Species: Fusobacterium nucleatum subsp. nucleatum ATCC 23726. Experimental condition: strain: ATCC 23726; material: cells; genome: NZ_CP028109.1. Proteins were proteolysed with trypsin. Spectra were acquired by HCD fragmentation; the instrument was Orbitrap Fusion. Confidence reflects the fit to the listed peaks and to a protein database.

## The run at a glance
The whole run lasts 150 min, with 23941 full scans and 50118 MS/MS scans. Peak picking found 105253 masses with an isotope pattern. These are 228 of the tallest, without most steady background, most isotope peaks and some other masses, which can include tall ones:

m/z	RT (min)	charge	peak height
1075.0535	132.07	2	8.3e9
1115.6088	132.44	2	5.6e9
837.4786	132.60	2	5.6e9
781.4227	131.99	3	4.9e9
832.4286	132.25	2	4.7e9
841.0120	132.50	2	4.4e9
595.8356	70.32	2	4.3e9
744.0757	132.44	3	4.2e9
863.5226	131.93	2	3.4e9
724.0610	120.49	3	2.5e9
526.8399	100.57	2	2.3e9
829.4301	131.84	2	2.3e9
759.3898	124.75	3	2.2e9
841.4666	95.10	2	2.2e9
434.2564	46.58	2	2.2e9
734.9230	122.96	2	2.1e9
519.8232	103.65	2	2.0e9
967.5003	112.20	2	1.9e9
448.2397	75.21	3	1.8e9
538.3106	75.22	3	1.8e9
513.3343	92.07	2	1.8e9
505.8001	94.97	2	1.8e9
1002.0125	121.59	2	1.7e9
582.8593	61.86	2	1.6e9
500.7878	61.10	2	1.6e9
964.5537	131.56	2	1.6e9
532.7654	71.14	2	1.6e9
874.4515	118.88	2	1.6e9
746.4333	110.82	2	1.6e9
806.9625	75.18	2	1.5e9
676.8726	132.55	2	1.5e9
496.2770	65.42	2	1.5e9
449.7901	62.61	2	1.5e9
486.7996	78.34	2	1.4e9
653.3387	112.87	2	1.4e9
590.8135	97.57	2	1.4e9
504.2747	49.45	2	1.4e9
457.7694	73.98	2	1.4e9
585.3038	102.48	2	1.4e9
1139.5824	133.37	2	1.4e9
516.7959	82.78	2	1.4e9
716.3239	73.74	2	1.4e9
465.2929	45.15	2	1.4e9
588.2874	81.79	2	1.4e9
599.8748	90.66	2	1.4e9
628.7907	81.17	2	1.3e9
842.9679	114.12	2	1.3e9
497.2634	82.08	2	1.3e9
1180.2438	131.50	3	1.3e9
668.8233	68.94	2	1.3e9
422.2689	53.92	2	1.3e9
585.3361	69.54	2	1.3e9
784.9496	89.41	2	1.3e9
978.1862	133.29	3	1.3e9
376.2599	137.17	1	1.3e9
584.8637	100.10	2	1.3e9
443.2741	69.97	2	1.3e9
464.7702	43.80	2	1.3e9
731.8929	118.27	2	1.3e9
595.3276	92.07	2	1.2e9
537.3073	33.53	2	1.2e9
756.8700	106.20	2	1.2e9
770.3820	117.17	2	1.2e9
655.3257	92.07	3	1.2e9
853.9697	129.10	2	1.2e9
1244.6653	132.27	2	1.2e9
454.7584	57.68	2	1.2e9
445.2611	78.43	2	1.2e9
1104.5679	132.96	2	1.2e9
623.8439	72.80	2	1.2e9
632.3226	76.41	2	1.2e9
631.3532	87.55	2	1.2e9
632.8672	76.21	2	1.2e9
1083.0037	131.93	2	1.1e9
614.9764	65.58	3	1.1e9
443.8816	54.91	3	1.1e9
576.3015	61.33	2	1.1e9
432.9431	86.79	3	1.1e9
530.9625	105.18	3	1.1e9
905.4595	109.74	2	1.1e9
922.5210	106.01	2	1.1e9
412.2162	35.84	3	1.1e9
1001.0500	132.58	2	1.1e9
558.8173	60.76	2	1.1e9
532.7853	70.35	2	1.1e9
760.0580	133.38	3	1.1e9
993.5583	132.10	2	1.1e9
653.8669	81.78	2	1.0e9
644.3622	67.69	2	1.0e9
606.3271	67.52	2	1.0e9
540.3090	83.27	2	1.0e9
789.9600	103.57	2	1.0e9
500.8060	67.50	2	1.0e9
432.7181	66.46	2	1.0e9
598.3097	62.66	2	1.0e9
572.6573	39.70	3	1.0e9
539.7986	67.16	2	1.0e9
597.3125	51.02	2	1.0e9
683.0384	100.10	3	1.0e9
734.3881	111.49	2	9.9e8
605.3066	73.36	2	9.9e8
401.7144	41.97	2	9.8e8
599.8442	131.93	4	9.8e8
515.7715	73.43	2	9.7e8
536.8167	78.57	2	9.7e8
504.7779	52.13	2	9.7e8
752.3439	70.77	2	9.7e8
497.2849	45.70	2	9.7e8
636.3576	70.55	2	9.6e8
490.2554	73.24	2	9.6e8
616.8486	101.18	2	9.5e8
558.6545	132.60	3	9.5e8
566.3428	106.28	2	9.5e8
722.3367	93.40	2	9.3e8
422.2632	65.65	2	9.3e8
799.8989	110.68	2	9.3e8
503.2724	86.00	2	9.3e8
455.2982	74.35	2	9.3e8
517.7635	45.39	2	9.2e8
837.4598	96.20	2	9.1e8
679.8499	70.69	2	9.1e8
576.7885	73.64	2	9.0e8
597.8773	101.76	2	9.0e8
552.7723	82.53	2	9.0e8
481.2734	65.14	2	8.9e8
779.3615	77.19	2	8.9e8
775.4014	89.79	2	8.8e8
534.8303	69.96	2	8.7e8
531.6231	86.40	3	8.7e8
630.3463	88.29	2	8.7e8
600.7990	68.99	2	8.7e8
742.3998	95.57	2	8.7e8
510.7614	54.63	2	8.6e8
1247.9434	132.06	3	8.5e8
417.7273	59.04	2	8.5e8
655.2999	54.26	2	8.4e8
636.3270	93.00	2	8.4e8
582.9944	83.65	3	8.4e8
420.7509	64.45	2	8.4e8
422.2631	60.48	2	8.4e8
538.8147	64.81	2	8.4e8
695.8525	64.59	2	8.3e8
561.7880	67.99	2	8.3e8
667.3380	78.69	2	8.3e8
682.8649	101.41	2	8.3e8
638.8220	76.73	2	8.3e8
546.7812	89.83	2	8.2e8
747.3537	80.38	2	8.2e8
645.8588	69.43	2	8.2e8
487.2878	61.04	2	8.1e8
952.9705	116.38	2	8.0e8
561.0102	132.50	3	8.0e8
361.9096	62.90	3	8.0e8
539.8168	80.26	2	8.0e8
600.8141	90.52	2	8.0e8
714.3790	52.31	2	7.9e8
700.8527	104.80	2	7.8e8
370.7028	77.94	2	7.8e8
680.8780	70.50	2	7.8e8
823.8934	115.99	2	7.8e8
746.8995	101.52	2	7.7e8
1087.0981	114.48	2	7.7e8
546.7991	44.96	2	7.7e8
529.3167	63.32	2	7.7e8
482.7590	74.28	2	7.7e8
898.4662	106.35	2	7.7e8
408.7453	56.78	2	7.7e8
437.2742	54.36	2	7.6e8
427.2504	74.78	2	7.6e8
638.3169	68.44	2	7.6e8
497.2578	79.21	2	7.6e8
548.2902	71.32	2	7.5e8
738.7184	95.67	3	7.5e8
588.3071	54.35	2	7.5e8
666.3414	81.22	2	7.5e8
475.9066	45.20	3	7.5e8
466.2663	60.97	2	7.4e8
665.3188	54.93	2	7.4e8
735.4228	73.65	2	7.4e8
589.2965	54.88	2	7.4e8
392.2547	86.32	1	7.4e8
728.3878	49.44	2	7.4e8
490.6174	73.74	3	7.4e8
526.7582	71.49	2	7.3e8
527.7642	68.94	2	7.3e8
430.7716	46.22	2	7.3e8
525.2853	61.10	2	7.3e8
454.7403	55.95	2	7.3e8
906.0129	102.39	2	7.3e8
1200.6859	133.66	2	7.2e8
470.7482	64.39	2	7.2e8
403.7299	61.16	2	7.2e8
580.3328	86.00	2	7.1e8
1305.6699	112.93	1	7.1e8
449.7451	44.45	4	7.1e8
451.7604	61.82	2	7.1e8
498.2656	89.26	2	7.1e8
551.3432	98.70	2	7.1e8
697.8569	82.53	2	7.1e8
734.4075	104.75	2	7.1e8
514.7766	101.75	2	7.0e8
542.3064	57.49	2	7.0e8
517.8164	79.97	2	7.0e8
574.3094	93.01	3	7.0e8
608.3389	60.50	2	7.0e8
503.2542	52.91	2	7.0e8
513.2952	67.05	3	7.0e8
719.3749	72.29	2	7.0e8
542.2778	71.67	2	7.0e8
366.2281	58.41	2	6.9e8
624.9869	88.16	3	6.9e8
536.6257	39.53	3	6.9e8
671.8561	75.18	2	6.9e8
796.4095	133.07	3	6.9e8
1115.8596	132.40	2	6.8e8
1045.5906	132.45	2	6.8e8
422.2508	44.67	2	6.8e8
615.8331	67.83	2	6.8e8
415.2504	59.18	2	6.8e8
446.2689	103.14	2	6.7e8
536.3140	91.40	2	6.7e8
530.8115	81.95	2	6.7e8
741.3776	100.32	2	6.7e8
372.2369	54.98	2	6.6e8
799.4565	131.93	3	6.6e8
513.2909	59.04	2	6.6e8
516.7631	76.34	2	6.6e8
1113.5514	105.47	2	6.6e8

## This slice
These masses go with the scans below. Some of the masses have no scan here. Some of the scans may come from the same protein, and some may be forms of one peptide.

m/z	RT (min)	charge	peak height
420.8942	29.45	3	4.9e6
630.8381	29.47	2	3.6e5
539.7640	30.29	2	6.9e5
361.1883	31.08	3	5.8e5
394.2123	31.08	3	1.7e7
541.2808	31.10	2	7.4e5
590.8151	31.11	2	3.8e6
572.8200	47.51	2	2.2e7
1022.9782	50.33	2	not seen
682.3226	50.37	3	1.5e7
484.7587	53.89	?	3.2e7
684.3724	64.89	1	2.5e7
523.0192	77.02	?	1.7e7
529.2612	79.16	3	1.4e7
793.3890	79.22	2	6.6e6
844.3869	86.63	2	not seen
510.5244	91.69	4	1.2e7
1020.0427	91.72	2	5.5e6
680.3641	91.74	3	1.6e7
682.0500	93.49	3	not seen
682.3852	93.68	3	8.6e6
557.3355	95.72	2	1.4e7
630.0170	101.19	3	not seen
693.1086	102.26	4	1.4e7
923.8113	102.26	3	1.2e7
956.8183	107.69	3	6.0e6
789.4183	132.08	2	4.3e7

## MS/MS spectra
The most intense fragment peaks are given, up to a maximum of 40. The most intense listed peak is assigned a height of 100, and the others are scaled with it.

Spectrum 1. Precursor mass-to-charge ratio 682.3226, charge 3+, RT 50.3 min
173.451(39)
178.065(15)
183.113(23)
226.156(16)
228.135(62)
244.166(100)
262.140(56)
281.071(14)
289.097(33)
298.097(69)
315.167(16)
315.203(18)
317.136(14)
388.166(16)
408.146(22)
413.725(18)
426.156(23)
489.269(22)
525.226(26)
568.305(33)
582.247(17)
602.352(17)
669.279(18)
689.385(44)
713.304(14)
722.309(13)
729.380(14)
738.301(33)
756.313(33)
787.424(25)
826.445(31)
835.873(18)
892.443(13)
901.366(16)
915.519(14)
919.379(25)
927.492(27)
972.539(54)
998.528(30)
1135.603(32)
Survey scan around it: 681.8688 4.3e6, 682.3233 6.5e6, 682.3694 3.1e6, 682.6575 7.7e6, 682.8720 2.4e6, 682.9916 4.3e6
Labelled peaks: 262.140: y2+ +DK, 489.269: y4+ +NI, 602.352: y5+ +I, 689.385: y6+ +S, 826.445: y7+ +H, 413.725: y7++, 927.492: y8+ +T, 998.528: y9+ +A, 298.097: b2+ +HC(cam), 426.156: b3+ +Q, 525.226: b4+ +V, 582.247: b5+ +G, 669.279: b6+ +S, 756.313: b7+ +S, 919.379: b8+ +Y, 722.309: b13++, 835.873: b15++ +IN, 408.146: b3-H2O+, 738.301: b7-H2O+, 901.366: b8-H2O+, 713.304: b13-H2O++, 289.097: int(C(cam)Q), 315.167: int(SIN), 388.166: int(C(cam)QV)
Best match: HC(cam)QVGSSYQATHSINIDK - near certain, 99%
Source protein: Peptidase C26 (HMPREF0397_0372, D5RAY7)
Probably mixed in: GAVYGKEELTAPK (2+, m/z 681.87): 228.135: b3+, 244.166: y2+, 315.203: y3+, 787.424: y7+, 915.519: y8+, 972.539: y9+, 1135.603: y10+

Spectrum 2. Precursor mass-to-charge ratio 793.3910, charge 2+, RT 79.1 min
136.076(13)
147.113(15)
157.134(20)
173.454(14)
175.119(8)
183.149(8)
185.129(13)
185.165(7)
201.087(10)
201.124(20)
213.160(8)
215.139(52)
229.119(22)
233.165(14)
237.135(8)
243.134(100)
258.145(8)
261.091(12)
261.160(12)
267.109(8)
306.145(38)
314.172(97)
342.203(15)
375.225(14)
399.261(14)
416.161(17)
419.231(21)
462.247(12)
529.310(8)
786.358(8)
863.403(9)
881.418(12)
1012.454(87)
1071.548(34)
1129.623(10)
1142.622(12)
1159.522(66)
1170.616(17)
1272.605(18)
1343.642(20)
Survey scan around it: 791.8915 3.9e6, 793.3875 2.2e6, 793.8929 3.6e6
Labelled peaks: 416.161: y3+ +HEM, 786.358: y6+ +RDV, 1012.454: y8+ +PE, 1159.522: y9+ +F, 1272.605: y10+ +I, 1343.642: y11+ +A, 243.134: b2+ +LE, 314.172: b3+ +A, 1071.548: b9+, 1170.616: b10+ +V, 261.091: y2-H2O+, 215.139: a2+, 1142.622: a10+, 157.134: int(AI-CO), 185.129: int(AI), 201.087: int(EA), 233.165: int(IF-CO), 237.135: int(VH), 261.160: int(IF), 267.109: int(HE)
Best match: LEAIFPERDVHEM - near certain, 99%
Source protein: Peptidase C26 (HMPREF0397_0372, D5RAY7)

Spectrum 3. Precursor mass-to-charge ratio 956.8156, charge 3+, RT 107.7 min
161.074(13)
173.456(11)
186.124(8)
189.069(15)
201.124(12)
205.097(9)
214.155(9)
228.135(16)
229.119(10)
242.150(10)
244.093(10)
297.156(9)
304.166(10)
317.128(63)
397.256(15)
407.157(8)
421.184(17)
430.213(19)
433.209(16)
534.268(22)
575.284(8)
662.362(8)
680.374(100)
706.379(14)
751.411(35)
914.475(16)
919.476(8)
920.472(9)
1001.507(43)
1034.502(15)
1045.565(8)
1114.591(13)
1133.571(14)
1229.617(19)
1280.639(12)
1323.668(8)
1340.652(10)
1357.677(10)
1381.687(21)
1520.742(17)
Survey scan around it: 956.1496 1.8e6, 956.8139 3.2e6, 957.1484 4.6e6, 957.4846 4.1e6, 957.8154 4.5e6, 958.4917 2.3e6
Labelled peaks: 397.256: y3+ +HIK, 680.374: y6+ +PGE, 751.411: y7+ +A, 914.475: y8+ +Y, 1001.507: y9+ +S, 1114.591: y10+ +I, 1229.617: y11+ +D, 1357.677: y12+ +Q, 1520.742: y13+ +Y, 189.069: b2+ +GM, 317.128: b3+ +Q, 430.213: b4+ +I, 662.362: y6-H2O+, 1340.652: y12-NH3+, 161.074: a2+, 201.124: int(VT), 214.155: int(QI-CO), 228.135: int(LN), 229.119: int(DI), 242.150: int(QI), 244.093: int(QD), 407.157: int(YQD), 421.184: int(PGEH), 534.268: int(PGEHI)
Best match: GMQILNVTYGGTLYQDISYAPGEHIK - very likely, 90%
Source protein: Peptidase C26 (HMPREF0397_0372, D5RAY7)
Probably mixed in: FGVEVTFVDTSNLEEVK (2+, m/z 956.98): 205.097: b2+, 304.166: b3+, 433.209: b4+, 919.476: y8+, 1034.502: y9+, 1133.571: y10+, 1280.639: y11+, 1381.687: y12+

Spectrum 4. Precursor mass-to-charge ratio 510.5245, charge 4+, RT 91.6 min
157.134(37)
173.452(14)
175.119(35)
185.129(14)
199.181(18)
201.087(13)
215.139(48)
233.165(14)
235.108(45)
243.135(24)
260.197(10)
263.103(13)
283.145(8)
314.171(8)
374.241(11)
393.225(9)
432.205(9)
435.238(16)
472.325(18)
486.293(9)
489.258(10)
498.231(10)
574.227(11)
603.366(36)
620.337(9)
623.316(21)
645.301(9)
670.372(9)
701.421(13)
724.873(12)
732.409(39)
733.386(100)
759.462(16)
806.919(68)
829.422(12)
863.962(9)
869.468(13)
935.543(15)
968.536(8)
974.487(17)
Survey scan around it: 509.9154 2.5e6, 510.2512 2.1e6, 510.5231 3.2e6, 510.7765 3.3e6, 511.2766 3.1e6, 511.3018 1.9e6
Against scan 2, this peptide measures about 453.30 Da heavier. Recurring here: that scan's b2+ and b3+. Moved by the same mass: that scan's y3+ to 869.468 (y7+ here).
Labelled peaks: 175.119: y1+ +R, 472.325: y4+ +ALI, 603.366: y5+ +M, 732.409: y6+ +E, 869.468: y7+ +H, 435.238: y7++, 968.536: y8+ +V, 620.337: y10++ +RD, 733.386: y12++ +PE, 489.258: y12+++, 806.919: y13++ +F, 243.135: b2+ +LE, 314.171: b3+ +A, 724.873: y12-NH3++, 215.139: a2+, 157.134: int(AI-CO), 185.129: int(AI), 201.087: int(EA), 498.231: int(PERD)
Best match: LEAIFPERDVHEMALIR - near certain, 99%
Source protein: Peptidase C26 (HMPREF0397_0372, D5RAY7)

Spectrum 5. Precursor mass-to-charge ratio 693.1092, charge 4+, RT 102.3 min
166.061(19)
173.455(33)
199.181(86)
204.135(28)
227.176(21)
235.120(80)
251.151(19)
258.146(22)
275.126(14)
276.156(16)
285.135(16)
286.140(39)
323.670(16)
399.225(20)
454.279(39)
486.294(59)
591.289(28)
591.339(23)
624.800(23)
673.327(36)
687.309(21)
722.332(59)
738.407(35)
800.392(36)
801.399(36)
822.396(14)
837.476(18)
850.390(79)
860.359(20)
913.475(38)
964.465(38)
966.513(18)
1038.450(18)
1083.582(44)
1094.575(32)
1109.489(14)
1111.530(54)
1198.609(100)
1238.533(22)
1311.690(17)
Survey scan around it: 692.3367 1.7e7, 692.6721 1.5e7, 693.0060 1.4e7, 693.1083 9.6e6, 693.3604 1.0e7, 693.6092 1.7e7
Labelled peaks: 276.156: y2+ +EK, 486.294: y4+ +PL, 801.399: y7+ +GEE, 964.465: y8+ +Y, 1111.530: y9+ +F, 624.800: y10++ +H, 673.327: y11++ +P, 227.176: b2+ +LL, 399.225: b4+ +DG, 258.146: y2-H2O+, 722.332: y12-NH3++, 199.181: a2+, 286.140: int(LDG)
Best match: LLDGLILSGGRDVDPHFYGEEPLEK - very likely, 90%
Source protein: Peptidase C26 (HMPREF0397_0372, D5RAY7)
Probably mixed in: SFREAMQMGAEVFHHLGK (3+, m/z 692.34): 204.135: y2+, 454.279: y4+, 591.289: b5+, 591.339: y5+, 738.407: y6+, 837.476: y7+, 850.390: b7+, 966.513: y8+, 1038.450: b9+, 1094.575: y10+, 1109.489: b10+, 1238.533: b11+

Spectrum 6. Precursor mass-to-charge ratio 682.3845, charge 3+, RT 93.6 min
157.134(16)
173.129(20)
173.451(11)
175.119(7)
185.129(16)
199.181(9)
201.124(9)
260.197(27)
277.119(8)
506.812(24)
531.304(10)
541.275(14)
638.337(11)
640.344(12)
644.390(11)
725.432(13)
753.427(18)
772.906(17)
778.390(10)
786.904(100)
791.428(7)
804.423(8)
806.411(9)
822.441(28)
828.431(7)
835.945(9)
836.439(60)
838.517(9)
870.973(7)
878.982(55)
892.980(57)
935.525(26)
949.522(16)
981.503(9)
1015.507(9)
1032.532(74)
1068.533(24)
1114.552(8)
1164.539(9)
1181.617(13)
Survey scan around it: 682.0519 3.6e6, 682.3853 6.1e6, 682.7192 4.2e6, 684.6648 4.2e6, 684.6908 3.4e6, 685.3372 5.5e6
Labelled peaks: 260.197: y2+ +LK, 506.812: y9++, 531.304: b4+, 644.390: b5+ +I, 804.423: b6+ +C(cam), 1032.532: b8+ +ID, 638.337: b10++ +SR, 786.904: b13++ +PAE, 836.439: b14++ +V, 892.980: b15++ +L, 949.522: b16++ +L, 935.525: y16-H2O++, 1015.507: b8-NH3+, 778.390: b13-NH3++
Best match: RFINIC(cam)IDSRPAEVLLK as its M+1 isotope - near certain, 99%
Source protein: Peptidase C26 (HMPREF0397_0372, D5RAY7)

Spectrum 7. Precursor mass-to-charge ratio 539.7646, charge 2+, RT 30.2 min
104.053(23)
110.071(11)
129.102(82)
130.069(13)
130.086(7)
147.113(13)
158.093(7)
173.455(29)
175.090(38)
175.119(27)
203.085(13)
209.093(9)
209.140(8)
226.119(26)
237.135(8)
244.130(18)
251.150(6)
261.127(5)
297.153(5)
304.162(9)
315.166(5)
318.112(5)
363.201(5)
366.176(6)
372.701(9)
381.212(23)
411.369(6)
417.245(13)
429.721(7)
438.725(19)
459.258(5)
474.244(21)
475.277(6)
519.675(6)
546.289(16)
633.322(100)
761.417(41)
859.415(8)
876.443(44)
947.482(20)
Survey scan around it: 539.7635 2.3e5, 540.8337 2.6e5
Labelled peaks: 175.119: y1+ +R, 304.162: y2+ +E, 417.245: y3+ +I, 546.289: y4+ +E, 633.322: y5+ +S, 761.417: y6+ +K, 381.212: y6++, 876.443: y7+ +D, 438.725: y7++, 947.482: y8+ +A, 474.244: y8++, 203.085: b2+ +MA, 318.112: b3+ +D, 158.093: y1-NH3+, 372.701: y6-NH3++, 859.415: y7-NH3+, 429.721: y7-H2O++, 175.090: a2+, 244.130: int(DK), 315.166: int(ADK), 104.053: immonium M
Best match: MADKSEIER - near certain, 99%
Source protein: Peptidase C26 (HMPREF0397_0372, D5RAY7)

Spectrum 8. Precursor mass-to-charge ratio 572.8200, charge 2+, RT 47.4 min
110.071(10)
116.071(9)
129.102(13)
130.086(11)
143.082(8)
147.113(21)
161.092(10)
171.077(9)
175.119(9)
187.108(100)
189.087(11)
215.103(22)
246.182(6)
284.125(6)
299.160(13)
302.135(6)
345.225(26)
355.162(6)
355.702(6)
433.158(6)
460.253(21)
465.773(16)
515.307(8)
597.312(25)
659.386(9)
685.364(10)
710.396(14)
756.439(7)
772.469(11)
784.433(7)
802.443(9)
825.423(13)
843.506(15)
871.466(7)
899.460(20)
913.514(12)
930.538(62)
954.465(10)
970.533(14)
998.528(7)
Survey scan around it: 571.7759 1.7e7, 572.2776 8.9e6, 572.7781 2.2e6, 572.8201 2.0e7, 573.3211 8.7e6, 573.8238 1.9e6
Labelled peaks: 147.113: y1+ +K, 246.182: y2+ +V, 659.386: y5+ +REQ, 772.469: y6+ +I, 843.506: y7+ +A, 930.538: y8+ +S, 465.773: y8++, 515.307: y9++ +V, 215.103: b2+ +DV, 302.135: b3+ +S, 899.460: b8+, 998.528: b9+ +V, 129.102: y1-H2O+, 130.086: y1-NH3+, 913.514: y8-NH3+, 284.125: b3-H2O+, 355.162: b4-H2O+, 187.108: a2+, 871.466: a8+, 970.533: a9+
Best match: DVSAIREQVK - near certain, 99%
Source protein: Peptidase C26 (HMPREF0397_0372, D5RAY7)
Probably mixed in: STEDLHDLGR (2+, m/z 571.78): 175.119: y1+, 189.087: b2+, 345.225: y3+, 433.158: b4+, 460.253: y4+, 597.312: y5+, 710.396: y6+, 825.423: y7+, 954.465: y8+

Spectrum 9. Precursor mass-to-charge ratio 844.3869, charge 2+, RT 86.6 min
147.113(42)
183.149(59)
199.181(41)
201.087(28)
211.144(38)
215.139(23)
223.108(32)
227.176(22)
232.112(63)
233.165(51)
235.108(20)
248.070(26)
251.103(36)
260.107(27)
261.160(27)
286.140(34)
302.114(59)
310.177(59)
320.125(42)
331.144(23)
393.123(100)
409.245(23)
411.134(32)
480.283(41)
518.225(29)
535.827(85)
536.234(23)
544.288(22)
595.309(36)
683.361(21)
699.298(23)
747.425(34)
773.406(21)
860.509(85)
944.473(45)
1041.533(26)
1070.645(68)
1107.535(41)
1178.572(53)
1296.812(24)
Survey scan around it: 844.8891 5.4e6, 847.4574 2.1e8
Labelled peaks: 147.113: y1+ +K, 310.177: y2+ +Y, 409.245: y3+ +V, 480.283: y4+ +A, 595.309: y5+ +D, 944.473: y8+ +SYV, 1107.535: y9+ +Y, 1178.572: y10+ +A, 251.103: b2+ +YS, 411.134: b3+ +C(cam), 393.123: b3-H2O+, 223.108: a2+, 286.140: int(VDA), 331.144: int(C(cam)VA)
Best match: YSC(cam)VAYSYVDAVYK - near certain, 99%
Source protein: Peptidase C26 (HMPREF0397_0372, D5RAY7)

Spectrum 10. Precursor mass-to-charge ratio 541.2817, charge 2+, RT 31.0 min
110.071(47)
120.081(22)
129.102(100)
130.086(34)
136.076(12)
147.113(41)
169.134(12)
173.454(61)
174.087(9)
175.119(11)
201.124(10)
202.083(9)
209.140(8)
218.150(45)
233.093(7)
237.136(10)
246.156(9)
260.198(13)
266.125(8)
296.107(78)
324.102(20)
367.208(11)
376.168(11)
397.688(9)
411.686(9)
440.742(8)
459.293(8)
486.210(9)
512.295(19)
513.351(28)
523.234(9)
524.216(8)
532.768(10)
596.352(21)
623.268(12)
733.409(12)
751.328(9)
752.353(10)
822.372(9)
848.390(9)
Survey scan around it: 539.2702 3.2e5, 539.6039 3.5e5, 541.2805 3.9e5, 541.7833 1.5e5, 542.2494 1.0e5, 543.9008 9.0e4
Labelled peaks: 147.113: y1+ +K, 260.198: y2+ +L, 459.293: y4+ +QA, 596.352: y5+ +H, 733.409: y6+ +H, 367.208: y6++, 440.742: y7++ +F, 202.083: b2+ +NS, 486.210: b4+ +FH, 623.268: b5+ +H, 751.328: b6+ +Q, 376.168: b6++, 822.372: b7+ +A, 411.686: b7++, 129.102: y1-H2O+, 130.086: y1-NH3+, 174.087: a2+, 532.768: parent-NH3++, 110.071: immonium H, 120.081: immonium F
Best match: NSFHHQALK - near certain, 99%
Source protein: Peptidase C26 (HMPREF0397_0372, D5RAY7)

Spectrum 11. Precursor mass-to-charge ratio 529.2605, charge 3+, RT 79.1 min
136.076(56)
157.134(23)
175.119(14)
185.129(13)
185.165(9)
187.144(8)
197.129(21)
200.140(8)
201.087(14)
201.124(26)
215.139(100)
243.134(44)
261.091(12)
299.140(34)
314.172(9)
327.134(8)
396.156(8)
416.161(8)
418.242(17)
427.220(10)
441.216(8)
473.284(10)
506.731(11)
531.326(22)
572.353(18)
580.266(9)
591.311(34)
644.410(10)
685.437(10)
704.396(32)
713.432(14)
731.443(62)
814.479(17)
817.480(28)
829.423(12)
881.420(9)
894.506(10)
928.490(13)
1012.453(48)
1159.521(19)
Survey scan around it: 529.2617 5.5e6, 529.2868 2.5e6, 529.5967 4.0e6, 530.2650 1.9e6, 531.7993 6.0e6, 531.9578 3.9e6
The same neutral mass as scan 2, at another charge and at about the same time. The peaks in common include that scan's b2+, b3+, y3+, y8+ and y9+.
Labelled peaks: 416.161: y3+ +HEM, 1012.453: y8+, 506.731: y8++, 1159.521: y9+ +F, 580.266: y9++, 243.134: b2+ +LE, 314.172: b3+ +A, 261.091: y2-H2O+, 215.139: a2+
Best match: LEAIFPERDVHEM - very likely, 90%
Source protein: Peptidase C26 (HMPREF0397_0372, D5RAY7)

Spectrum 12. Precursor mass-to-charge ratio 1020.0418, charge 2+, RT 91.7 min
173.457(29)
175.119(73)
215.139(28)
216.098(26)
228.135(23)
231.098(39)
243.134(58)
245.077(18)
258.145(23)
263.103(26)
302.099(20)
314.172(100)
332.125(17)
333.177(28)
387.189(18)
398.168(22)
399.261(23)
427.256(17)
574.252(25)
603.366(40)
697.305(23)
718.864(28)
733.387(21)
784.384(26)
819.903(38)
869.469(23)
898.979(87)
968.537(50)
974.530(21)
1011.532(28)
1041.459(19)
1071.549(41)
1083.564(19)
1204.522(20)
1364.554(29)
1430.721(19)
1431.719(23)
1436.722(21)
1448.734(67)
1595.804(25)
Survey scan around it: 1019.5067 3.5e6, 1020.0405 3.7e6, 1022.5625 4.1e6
The same neutral mass as scan 4, in a different charge state and at about the same time. Recurring here: scan 4's b2+, b3+, y1+, y5+, y7+, y8+ and y12++.
Labelled peaks: 175.119: y1+ +R, 603.366: y5+, 869.469: y7+ +HE, 968.537: y8+ +V, 1083.564: y9+ +D, 733.387: y12++ +PER, 898.979: y15++ +AIF, 243.134: b2+ +LE, 314.172: b3+ +A, 427.256: b4+ +I, 1071.549: b9+, 1436.722: b12+ +VHE, 718.864: b12++, 784.384: b13++ +M, 819.903: b14++ +A, 1448.734: y12-NH3+, 1595.804: y13-NH3+, 215.139: a2+, 399.261: a4+, 1011.532: parent-NH3++, 332.125: int(EMA)
Best match: LEAIFPERDVHEMALIR - near certain, 99%
Source protein: Peptidase C26 (HMPREF0397_0372, D5RAY7)

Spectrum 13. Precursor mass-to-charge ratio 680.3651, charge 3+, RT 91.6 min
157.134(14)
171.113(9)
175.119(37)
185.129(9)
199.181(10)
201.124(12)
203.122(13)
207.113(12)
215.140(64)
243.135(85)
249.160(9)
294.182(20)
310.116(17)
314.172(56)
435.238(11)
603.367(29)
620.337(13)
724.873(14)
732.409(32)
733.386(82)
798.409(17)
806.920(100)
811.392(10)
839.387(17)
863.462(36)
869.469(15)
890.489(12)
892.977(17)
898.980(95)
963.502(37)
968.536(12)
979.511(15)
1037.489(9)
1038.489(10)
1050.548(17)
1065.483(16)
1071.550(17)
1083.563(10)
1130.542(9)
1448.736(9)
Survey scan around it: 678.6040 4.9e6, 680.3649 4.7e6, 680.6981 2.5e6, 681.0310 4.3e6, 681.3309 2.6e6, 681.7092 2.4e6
The same neutral mass as scan 12, in a different charge state and at about the same time. The peaks in common include scan 12's b9+, y1+, y5+, y7+, y8+, y9+, y12++ and y15++.
Labelled peaks: 175.119: y1+ +R, 603.367: y5+, 732.409: y6+ +E, 869.469: y7+ +H, 435.238: y7++, 968.536: y8+ +V, 1083.563: y9+ +D, 620.337: y10++ +R, 733.386: y12++ +PE, 806.920: y13++ +F, 863.462: y14++ +I, 898.980: y15++ +A, 963.502: y16++ +E, 243.135: b2+ +LE, 314.172: b3+ +A, 1071.550: b9+, 1448.736: y12-NH3+, 724.873: y12-NH3++, 798.409: y13-NH3++, 811.392: b14-NH3++, 215.140: a2+, 157.134: int(AI-CO), 185.129: int(AI)
Best match: LEAIFPERDVHEMALIR - near certain, 99%
Source protein: Peptidase C26 (HMPREF0397_0372, D5RAY7)

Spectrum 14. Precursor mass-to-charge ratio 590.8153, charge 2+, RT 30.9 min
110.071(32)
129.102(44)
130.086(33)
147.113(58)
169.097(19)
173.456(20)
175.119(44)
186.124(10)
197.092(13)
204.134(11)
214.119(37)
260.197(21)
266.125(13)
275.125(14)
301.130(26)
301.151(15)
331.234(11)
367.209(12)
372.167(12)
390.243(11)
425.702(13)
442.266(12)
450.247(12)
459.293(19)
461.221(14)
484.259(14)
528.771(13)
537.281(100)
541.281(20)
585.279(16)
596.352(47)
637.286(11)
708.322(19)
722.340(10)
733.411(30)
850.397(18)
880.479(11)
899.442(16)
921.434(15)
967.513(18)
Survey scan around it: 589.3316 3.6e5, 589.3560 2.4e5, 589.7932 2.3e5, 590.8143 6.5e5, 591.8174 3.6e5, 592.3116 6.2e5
Relative to scan 10, the neutral mass is about 99.07 Da heavier. The two peak together, so the shorter may have broken off the longer in the ion source. The peaks in common include scan 10's y1+, y2+, y4+, y5+, y6+ and y6++. Shifted by that mass, divided by the ion's charge: scan 10's b2+ to 301.151 (b3+ here), b4+ to 585.279 (b5+ here), b5+ to 722.340 (b6+ here), b6+ to 850.397 (b7+ here), b6++ to 425.702 (b7++ here).
Labelled peaks: 147.113: y1+ +K, 260.197: y2+ +L, 331.234: y3+ +A, 459.293: y4+ +Q, 596.352: y5+ +H, 733.411: y6+ +H, 367.209: y6++, 880.479: y7+ +F, 967.513: y8+ +S, 484.259: y8++, 541.281: y9++ +N, 214.119: b2+ +VN, 301.151: b3+ +S, 585.279: b5+ +FH, 722.340: b6+ +H, 850.397: b7+ +Q, 425.702: b7++, 921.434: b8+ +A, 461.221: b8++, 129.102: y1-H2O+, 130.086: y1-NH3+, 442.266: y4-NH3+, 197.092: b2-NH3+, 186.124: a2+, 266.125: int(HQ), 275.125: int(HH), 372.167: int(SFH), 450.247: int(HQAL), 110.071: immonium H
Best match: VNSFHHQALK - near certain, 99%
Source protein: Peptidase C26 (HMPREF0397_0372, D5RAY7)

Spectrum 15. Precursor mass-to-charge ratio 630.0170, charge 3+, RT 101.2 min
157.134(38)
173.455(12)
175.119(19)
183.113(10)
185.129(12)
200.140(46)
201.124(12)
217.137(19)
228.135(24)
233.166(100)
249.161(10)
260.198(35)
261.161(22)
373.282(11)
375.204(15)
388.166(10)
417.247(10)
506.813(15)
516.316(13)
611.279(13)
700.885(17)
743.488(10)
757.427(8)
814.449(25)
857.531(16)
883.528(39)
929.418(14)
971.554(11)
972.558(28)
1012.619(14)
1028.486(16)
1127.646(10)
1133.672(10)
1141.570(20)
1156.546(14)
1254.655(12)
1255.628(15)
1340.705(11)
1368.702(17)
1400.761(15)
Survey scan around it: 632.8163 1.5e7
Labelled peaks: 260.198: y2+ +LK, 373.282: y3+ +L, 1012.619: y9+, 506.813: y9++, 1127.646: y10+ +D, 1400.761: y12+ +C(cam)I, 700.885: y12++, 757.427: y13++ +I, 814.449: y14++ +N, 261.161: b2+ +FI, 375.204: b3+ +N, 233.166: a2+, 388.166: int(NIC(cam))
Best match: FINIC(cam)IDSRPAEVLLK - very likely, 90%
Source protein: Peptidase C26 (HMPREF0397_0372, D5RAY7)

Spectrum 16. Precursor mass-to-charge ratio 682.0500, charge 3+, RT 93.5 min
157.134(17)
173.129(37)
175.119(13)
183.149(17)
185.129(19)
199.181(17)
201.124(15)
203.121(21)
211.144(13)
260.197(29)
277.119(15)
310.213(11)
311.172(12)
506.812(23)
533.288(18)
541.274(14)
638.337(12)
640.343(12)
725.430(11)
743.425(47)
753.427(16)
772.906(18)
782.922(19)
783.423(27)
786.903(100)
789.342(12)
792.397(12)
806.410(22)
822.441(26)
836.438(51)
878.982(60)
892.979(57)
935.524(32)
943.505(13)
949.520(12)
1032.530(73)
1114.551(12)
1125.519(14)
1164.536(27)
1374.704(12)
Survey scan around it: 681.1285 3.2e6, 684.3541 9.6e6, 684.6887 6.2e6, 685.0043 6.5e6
Labelled peaks: 260.197: y2+ +LK, 506.812: y9++, 1032.530: b8+, 638.337: b10++ +SR, 786.903: b13++ +PAE, 836.438: b14++ +V, 892.979: b15++ +L, 949.520: b16++ +L, 935.524: y16-H2O++
Best match: RFINIC(cam)IDSRPAEVLLK - very likely, 90%
Source protein: Peptidase C26 (HMPREF0397_0372, D5RAY7)

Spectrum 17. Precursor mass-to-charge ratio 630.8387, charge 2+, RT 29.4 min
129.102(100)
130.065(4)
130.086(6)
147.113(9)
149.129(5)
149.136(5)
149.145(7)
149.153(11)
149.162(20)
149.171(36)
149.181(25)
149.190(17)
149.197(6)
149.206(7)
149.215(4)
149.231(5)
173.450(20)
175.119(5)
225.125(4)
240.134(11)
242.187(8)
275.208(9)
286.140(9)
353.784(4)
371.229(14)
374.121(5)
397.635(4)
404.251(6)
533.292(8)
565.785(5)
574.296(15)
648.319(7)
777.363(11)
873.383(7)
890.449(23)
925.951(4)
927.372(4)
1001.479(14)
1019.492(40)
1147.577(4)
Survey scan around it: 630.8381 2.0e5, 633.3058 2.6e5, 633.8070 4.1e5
Labelled peaks: 147.113: y1+ +K, 275.208: y2+ +K, 404.251: y3+ +E, 533.292: y4+ +E, 648.319: y5+ +D, 777.363: y6+ +E, 890.449: y7+ +I, 1019.492: y8+ +E, 1147.577: y9+ +K, 574.296: y9++, 242.187: b2+ +IK, 371.229: b3+ +E, 129.102: y1-H2O+, 130.086: y1-NH3+, 1001.479: y8-H2O+, 565.785: y9-NH3++, 374.121: int(EDE)
Best match: IKEIEDEEKK - near certain, 99%
Source protein: Peptidase C26 (HMPREF0397_0372, D5RAY7)

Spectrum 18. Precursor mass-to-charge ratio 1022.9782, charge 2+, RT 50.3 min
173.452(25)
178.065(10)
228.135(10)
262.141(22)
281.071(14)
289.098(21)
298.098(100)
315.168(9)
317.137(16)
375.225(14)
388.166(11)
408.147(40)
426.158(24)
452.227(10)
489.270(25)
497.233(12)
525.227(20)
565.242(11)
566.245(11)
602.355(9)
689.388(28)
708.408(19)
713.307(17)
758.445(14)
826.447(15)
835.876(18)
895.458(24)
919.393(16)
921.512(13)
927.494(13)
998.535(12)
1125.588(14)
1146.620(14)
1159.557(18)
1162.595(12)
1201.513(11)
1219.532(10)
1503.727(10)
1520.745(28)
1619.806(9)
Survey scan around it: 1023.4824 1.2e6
Same neutral mass as scan 1, at another charge and at about the same time. Shared peaks include scan 1's b15++, y2+, y4+, y5+, y6+, y7+, y8+ and y9+.
Labelled peaks: 262.141: y2+ +DK, 375.225: y3+ +I, 489.270: y4+ +N, 602.355: y5+ +I, 689.388: y6+ +S, 826.447: y7+ +H, 927.494: y8+ +T, 998.535: y9+ +A, 1520.745: y14+, 1619.806: y15+ +V, 298.098: b2+ +HC(cam), 426.158: b3+ +Q, 525.227: b4+ +V, 1219.532: b11+, 835.876: b15++, 1503.727: y14-NH3+, 408.147: b3-H2O+, 1201.513: b11-H2O+, 713.307: b13-H2O++, 497.233: a4+, 228.135: int(QV), 289.098: int(C(cam)Q), 315.168: int(SIN), 388.166: int(C(cam)QV), 452.227: int(HSIN)
Best match: HC(cam)QVGSSYQATHSINIDK - near certain, 99%
Source protein: Peptidase C26 (HMPREF0397_0372, D5RAY7)

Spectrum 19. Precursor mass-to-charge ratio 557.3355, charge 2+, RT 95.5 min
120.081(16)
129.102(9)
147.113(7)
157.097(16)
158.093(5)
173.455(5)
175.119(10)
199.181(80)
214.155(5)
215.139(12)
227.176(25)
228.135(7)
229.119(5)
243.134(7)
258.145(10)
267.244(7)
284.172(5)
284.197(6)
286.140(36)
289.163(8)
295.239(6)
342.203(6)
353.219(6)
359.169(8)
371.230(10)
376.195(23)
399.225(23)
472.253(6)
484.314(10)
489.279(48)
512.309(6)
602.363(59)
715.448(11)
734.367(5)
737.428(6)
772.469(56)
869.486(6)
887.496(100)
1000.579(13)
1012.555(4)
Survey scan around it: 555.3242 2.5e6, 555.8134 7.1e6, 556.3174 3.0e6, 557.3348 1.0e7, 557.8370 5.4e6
Labelled peaks: 175.119: y1+ +R, 289.163: y3+ +GG, 376.195: y4+ +S, 489.279: y5+ +L, 602.363: y6+ +I, 715.448: y7+ +L, 772.469: y8+ +G, 887.496: y9+ +D, 1000.579: y10+ +L, 227.176: b2+ +LL, 342.203: b3+ +D, 399.225: b4+ +G, 512.309: b5+ +L, 158.093: y1-NH3+, 359.169: y4-NH3+, 472.253: y5-NH3+, 869.486: y9-H2O+, 199.181: a2+, 371.230: a4+, 484.314: a5+, 229.119: int(LD), 258.145: int(LSG), 284.197: int(GLI), 286.140: int(LDG)
Best match: LLDGLILSGGR - near certain, 99%
Source protein: Peptidase C26 (HMPREF0397_0372, D5RAY7)

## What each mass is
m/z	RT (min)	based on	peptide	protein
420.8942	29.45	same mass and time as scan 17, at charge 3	IKEIEDEEKK	Peptidase C26 (D5RAY7)
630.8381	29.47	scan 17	IKEIEDEEKK	Peptidase C26 (D5RAY7)
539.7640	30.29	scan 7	MADKSEIER	Peptidase C26 (D5RAY7)
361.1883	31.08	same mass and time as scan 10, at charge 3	NSFHHQALK	Peptidase C26 (D5RAY7)
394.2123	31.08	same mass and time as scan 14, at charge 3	VNSFHHQALK	Peptidase C26 (D5RAY7)
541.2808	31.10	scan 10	NSFHHQALK	Peptidase C26 (D5RAY7)
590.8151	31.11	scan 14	VNSFHHQALK	Peptidase C26 (D5RAY7)
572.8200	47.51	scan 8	DVSAIREQVK	Peptidase C26 (D5RAY7)
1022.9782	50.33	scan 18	HC(cam)QVGSSYQATHSINIDK	Peptidase C26 (D5RAY7)
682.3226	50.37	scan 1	HC(cam)QVGSSYQATHSINIDK	Peptidase C26 (D5RAY7)
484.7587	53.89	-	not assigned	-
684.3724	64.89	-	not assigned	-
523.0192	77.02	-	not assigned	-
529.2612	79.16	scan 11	LEAIFPERDVHEM	Peptidase C26 (D5RAY7)
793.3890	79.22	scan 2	LEAIFPERDVHEM	Peptidase C26 (D5RAY7)
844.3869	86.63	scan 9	YSC(cam)VAYSYVDAVYK	Peptidase C26 (D5RAY7)
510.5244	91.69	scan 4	LEAIFPERDVHEMALIR	Peptidase C26 (D5RAY7)
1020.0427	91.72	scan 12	LEAIFPERDVHEMALIR	Peptidase C26 (D5RAY7)
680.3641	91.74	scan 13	LEAIFPERDVHEMALIR	Peptidase C26 (D5RAY7)
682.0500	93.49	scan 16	RFINIC(cam)IDSRPAEVLLK	Peptidase C26 (D5RAY7)
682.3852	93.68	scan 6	RFINIC(cam)IDSRPAEVLLK as its M+1 isotope	Peptidase C26 (D5RAY7)
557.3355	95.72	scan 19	LLDGLILSGGR	Peptidase C26 (D5RAY7)
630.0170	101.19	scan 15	FINIC(cam)IDSRPAEVLLK	Peptidase C26 (D5RAY7)
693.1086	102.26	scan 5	LLDGLILSGGRDVDPHFYGEEPLEK	Peptidase C26 (D5RAY7)
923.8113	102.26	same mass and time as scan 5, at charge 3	LLDGLILSGGRDVDPHFYGEEPLEK	Peptidase C26 (D5RAY7)
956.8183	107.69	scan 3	GMQILNVTYGGTLYQDISYAPGEHIK	Peptidase C26 (D5RAY7)
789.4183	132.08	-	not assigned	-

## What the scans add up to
- Scans 1, 2, 3, 4, 5, 6, 7, 8, 9, 10, 11, 12, 13, 14, 15, 16, 17, 18 and 19: 14 peptides of Peptidase C26 (HMPREF0397_0372, D5RAY7). These scans cover residues 26-39, 52-103, 118-161, 168-186, 239-255 and 273-282 of its 289 residues.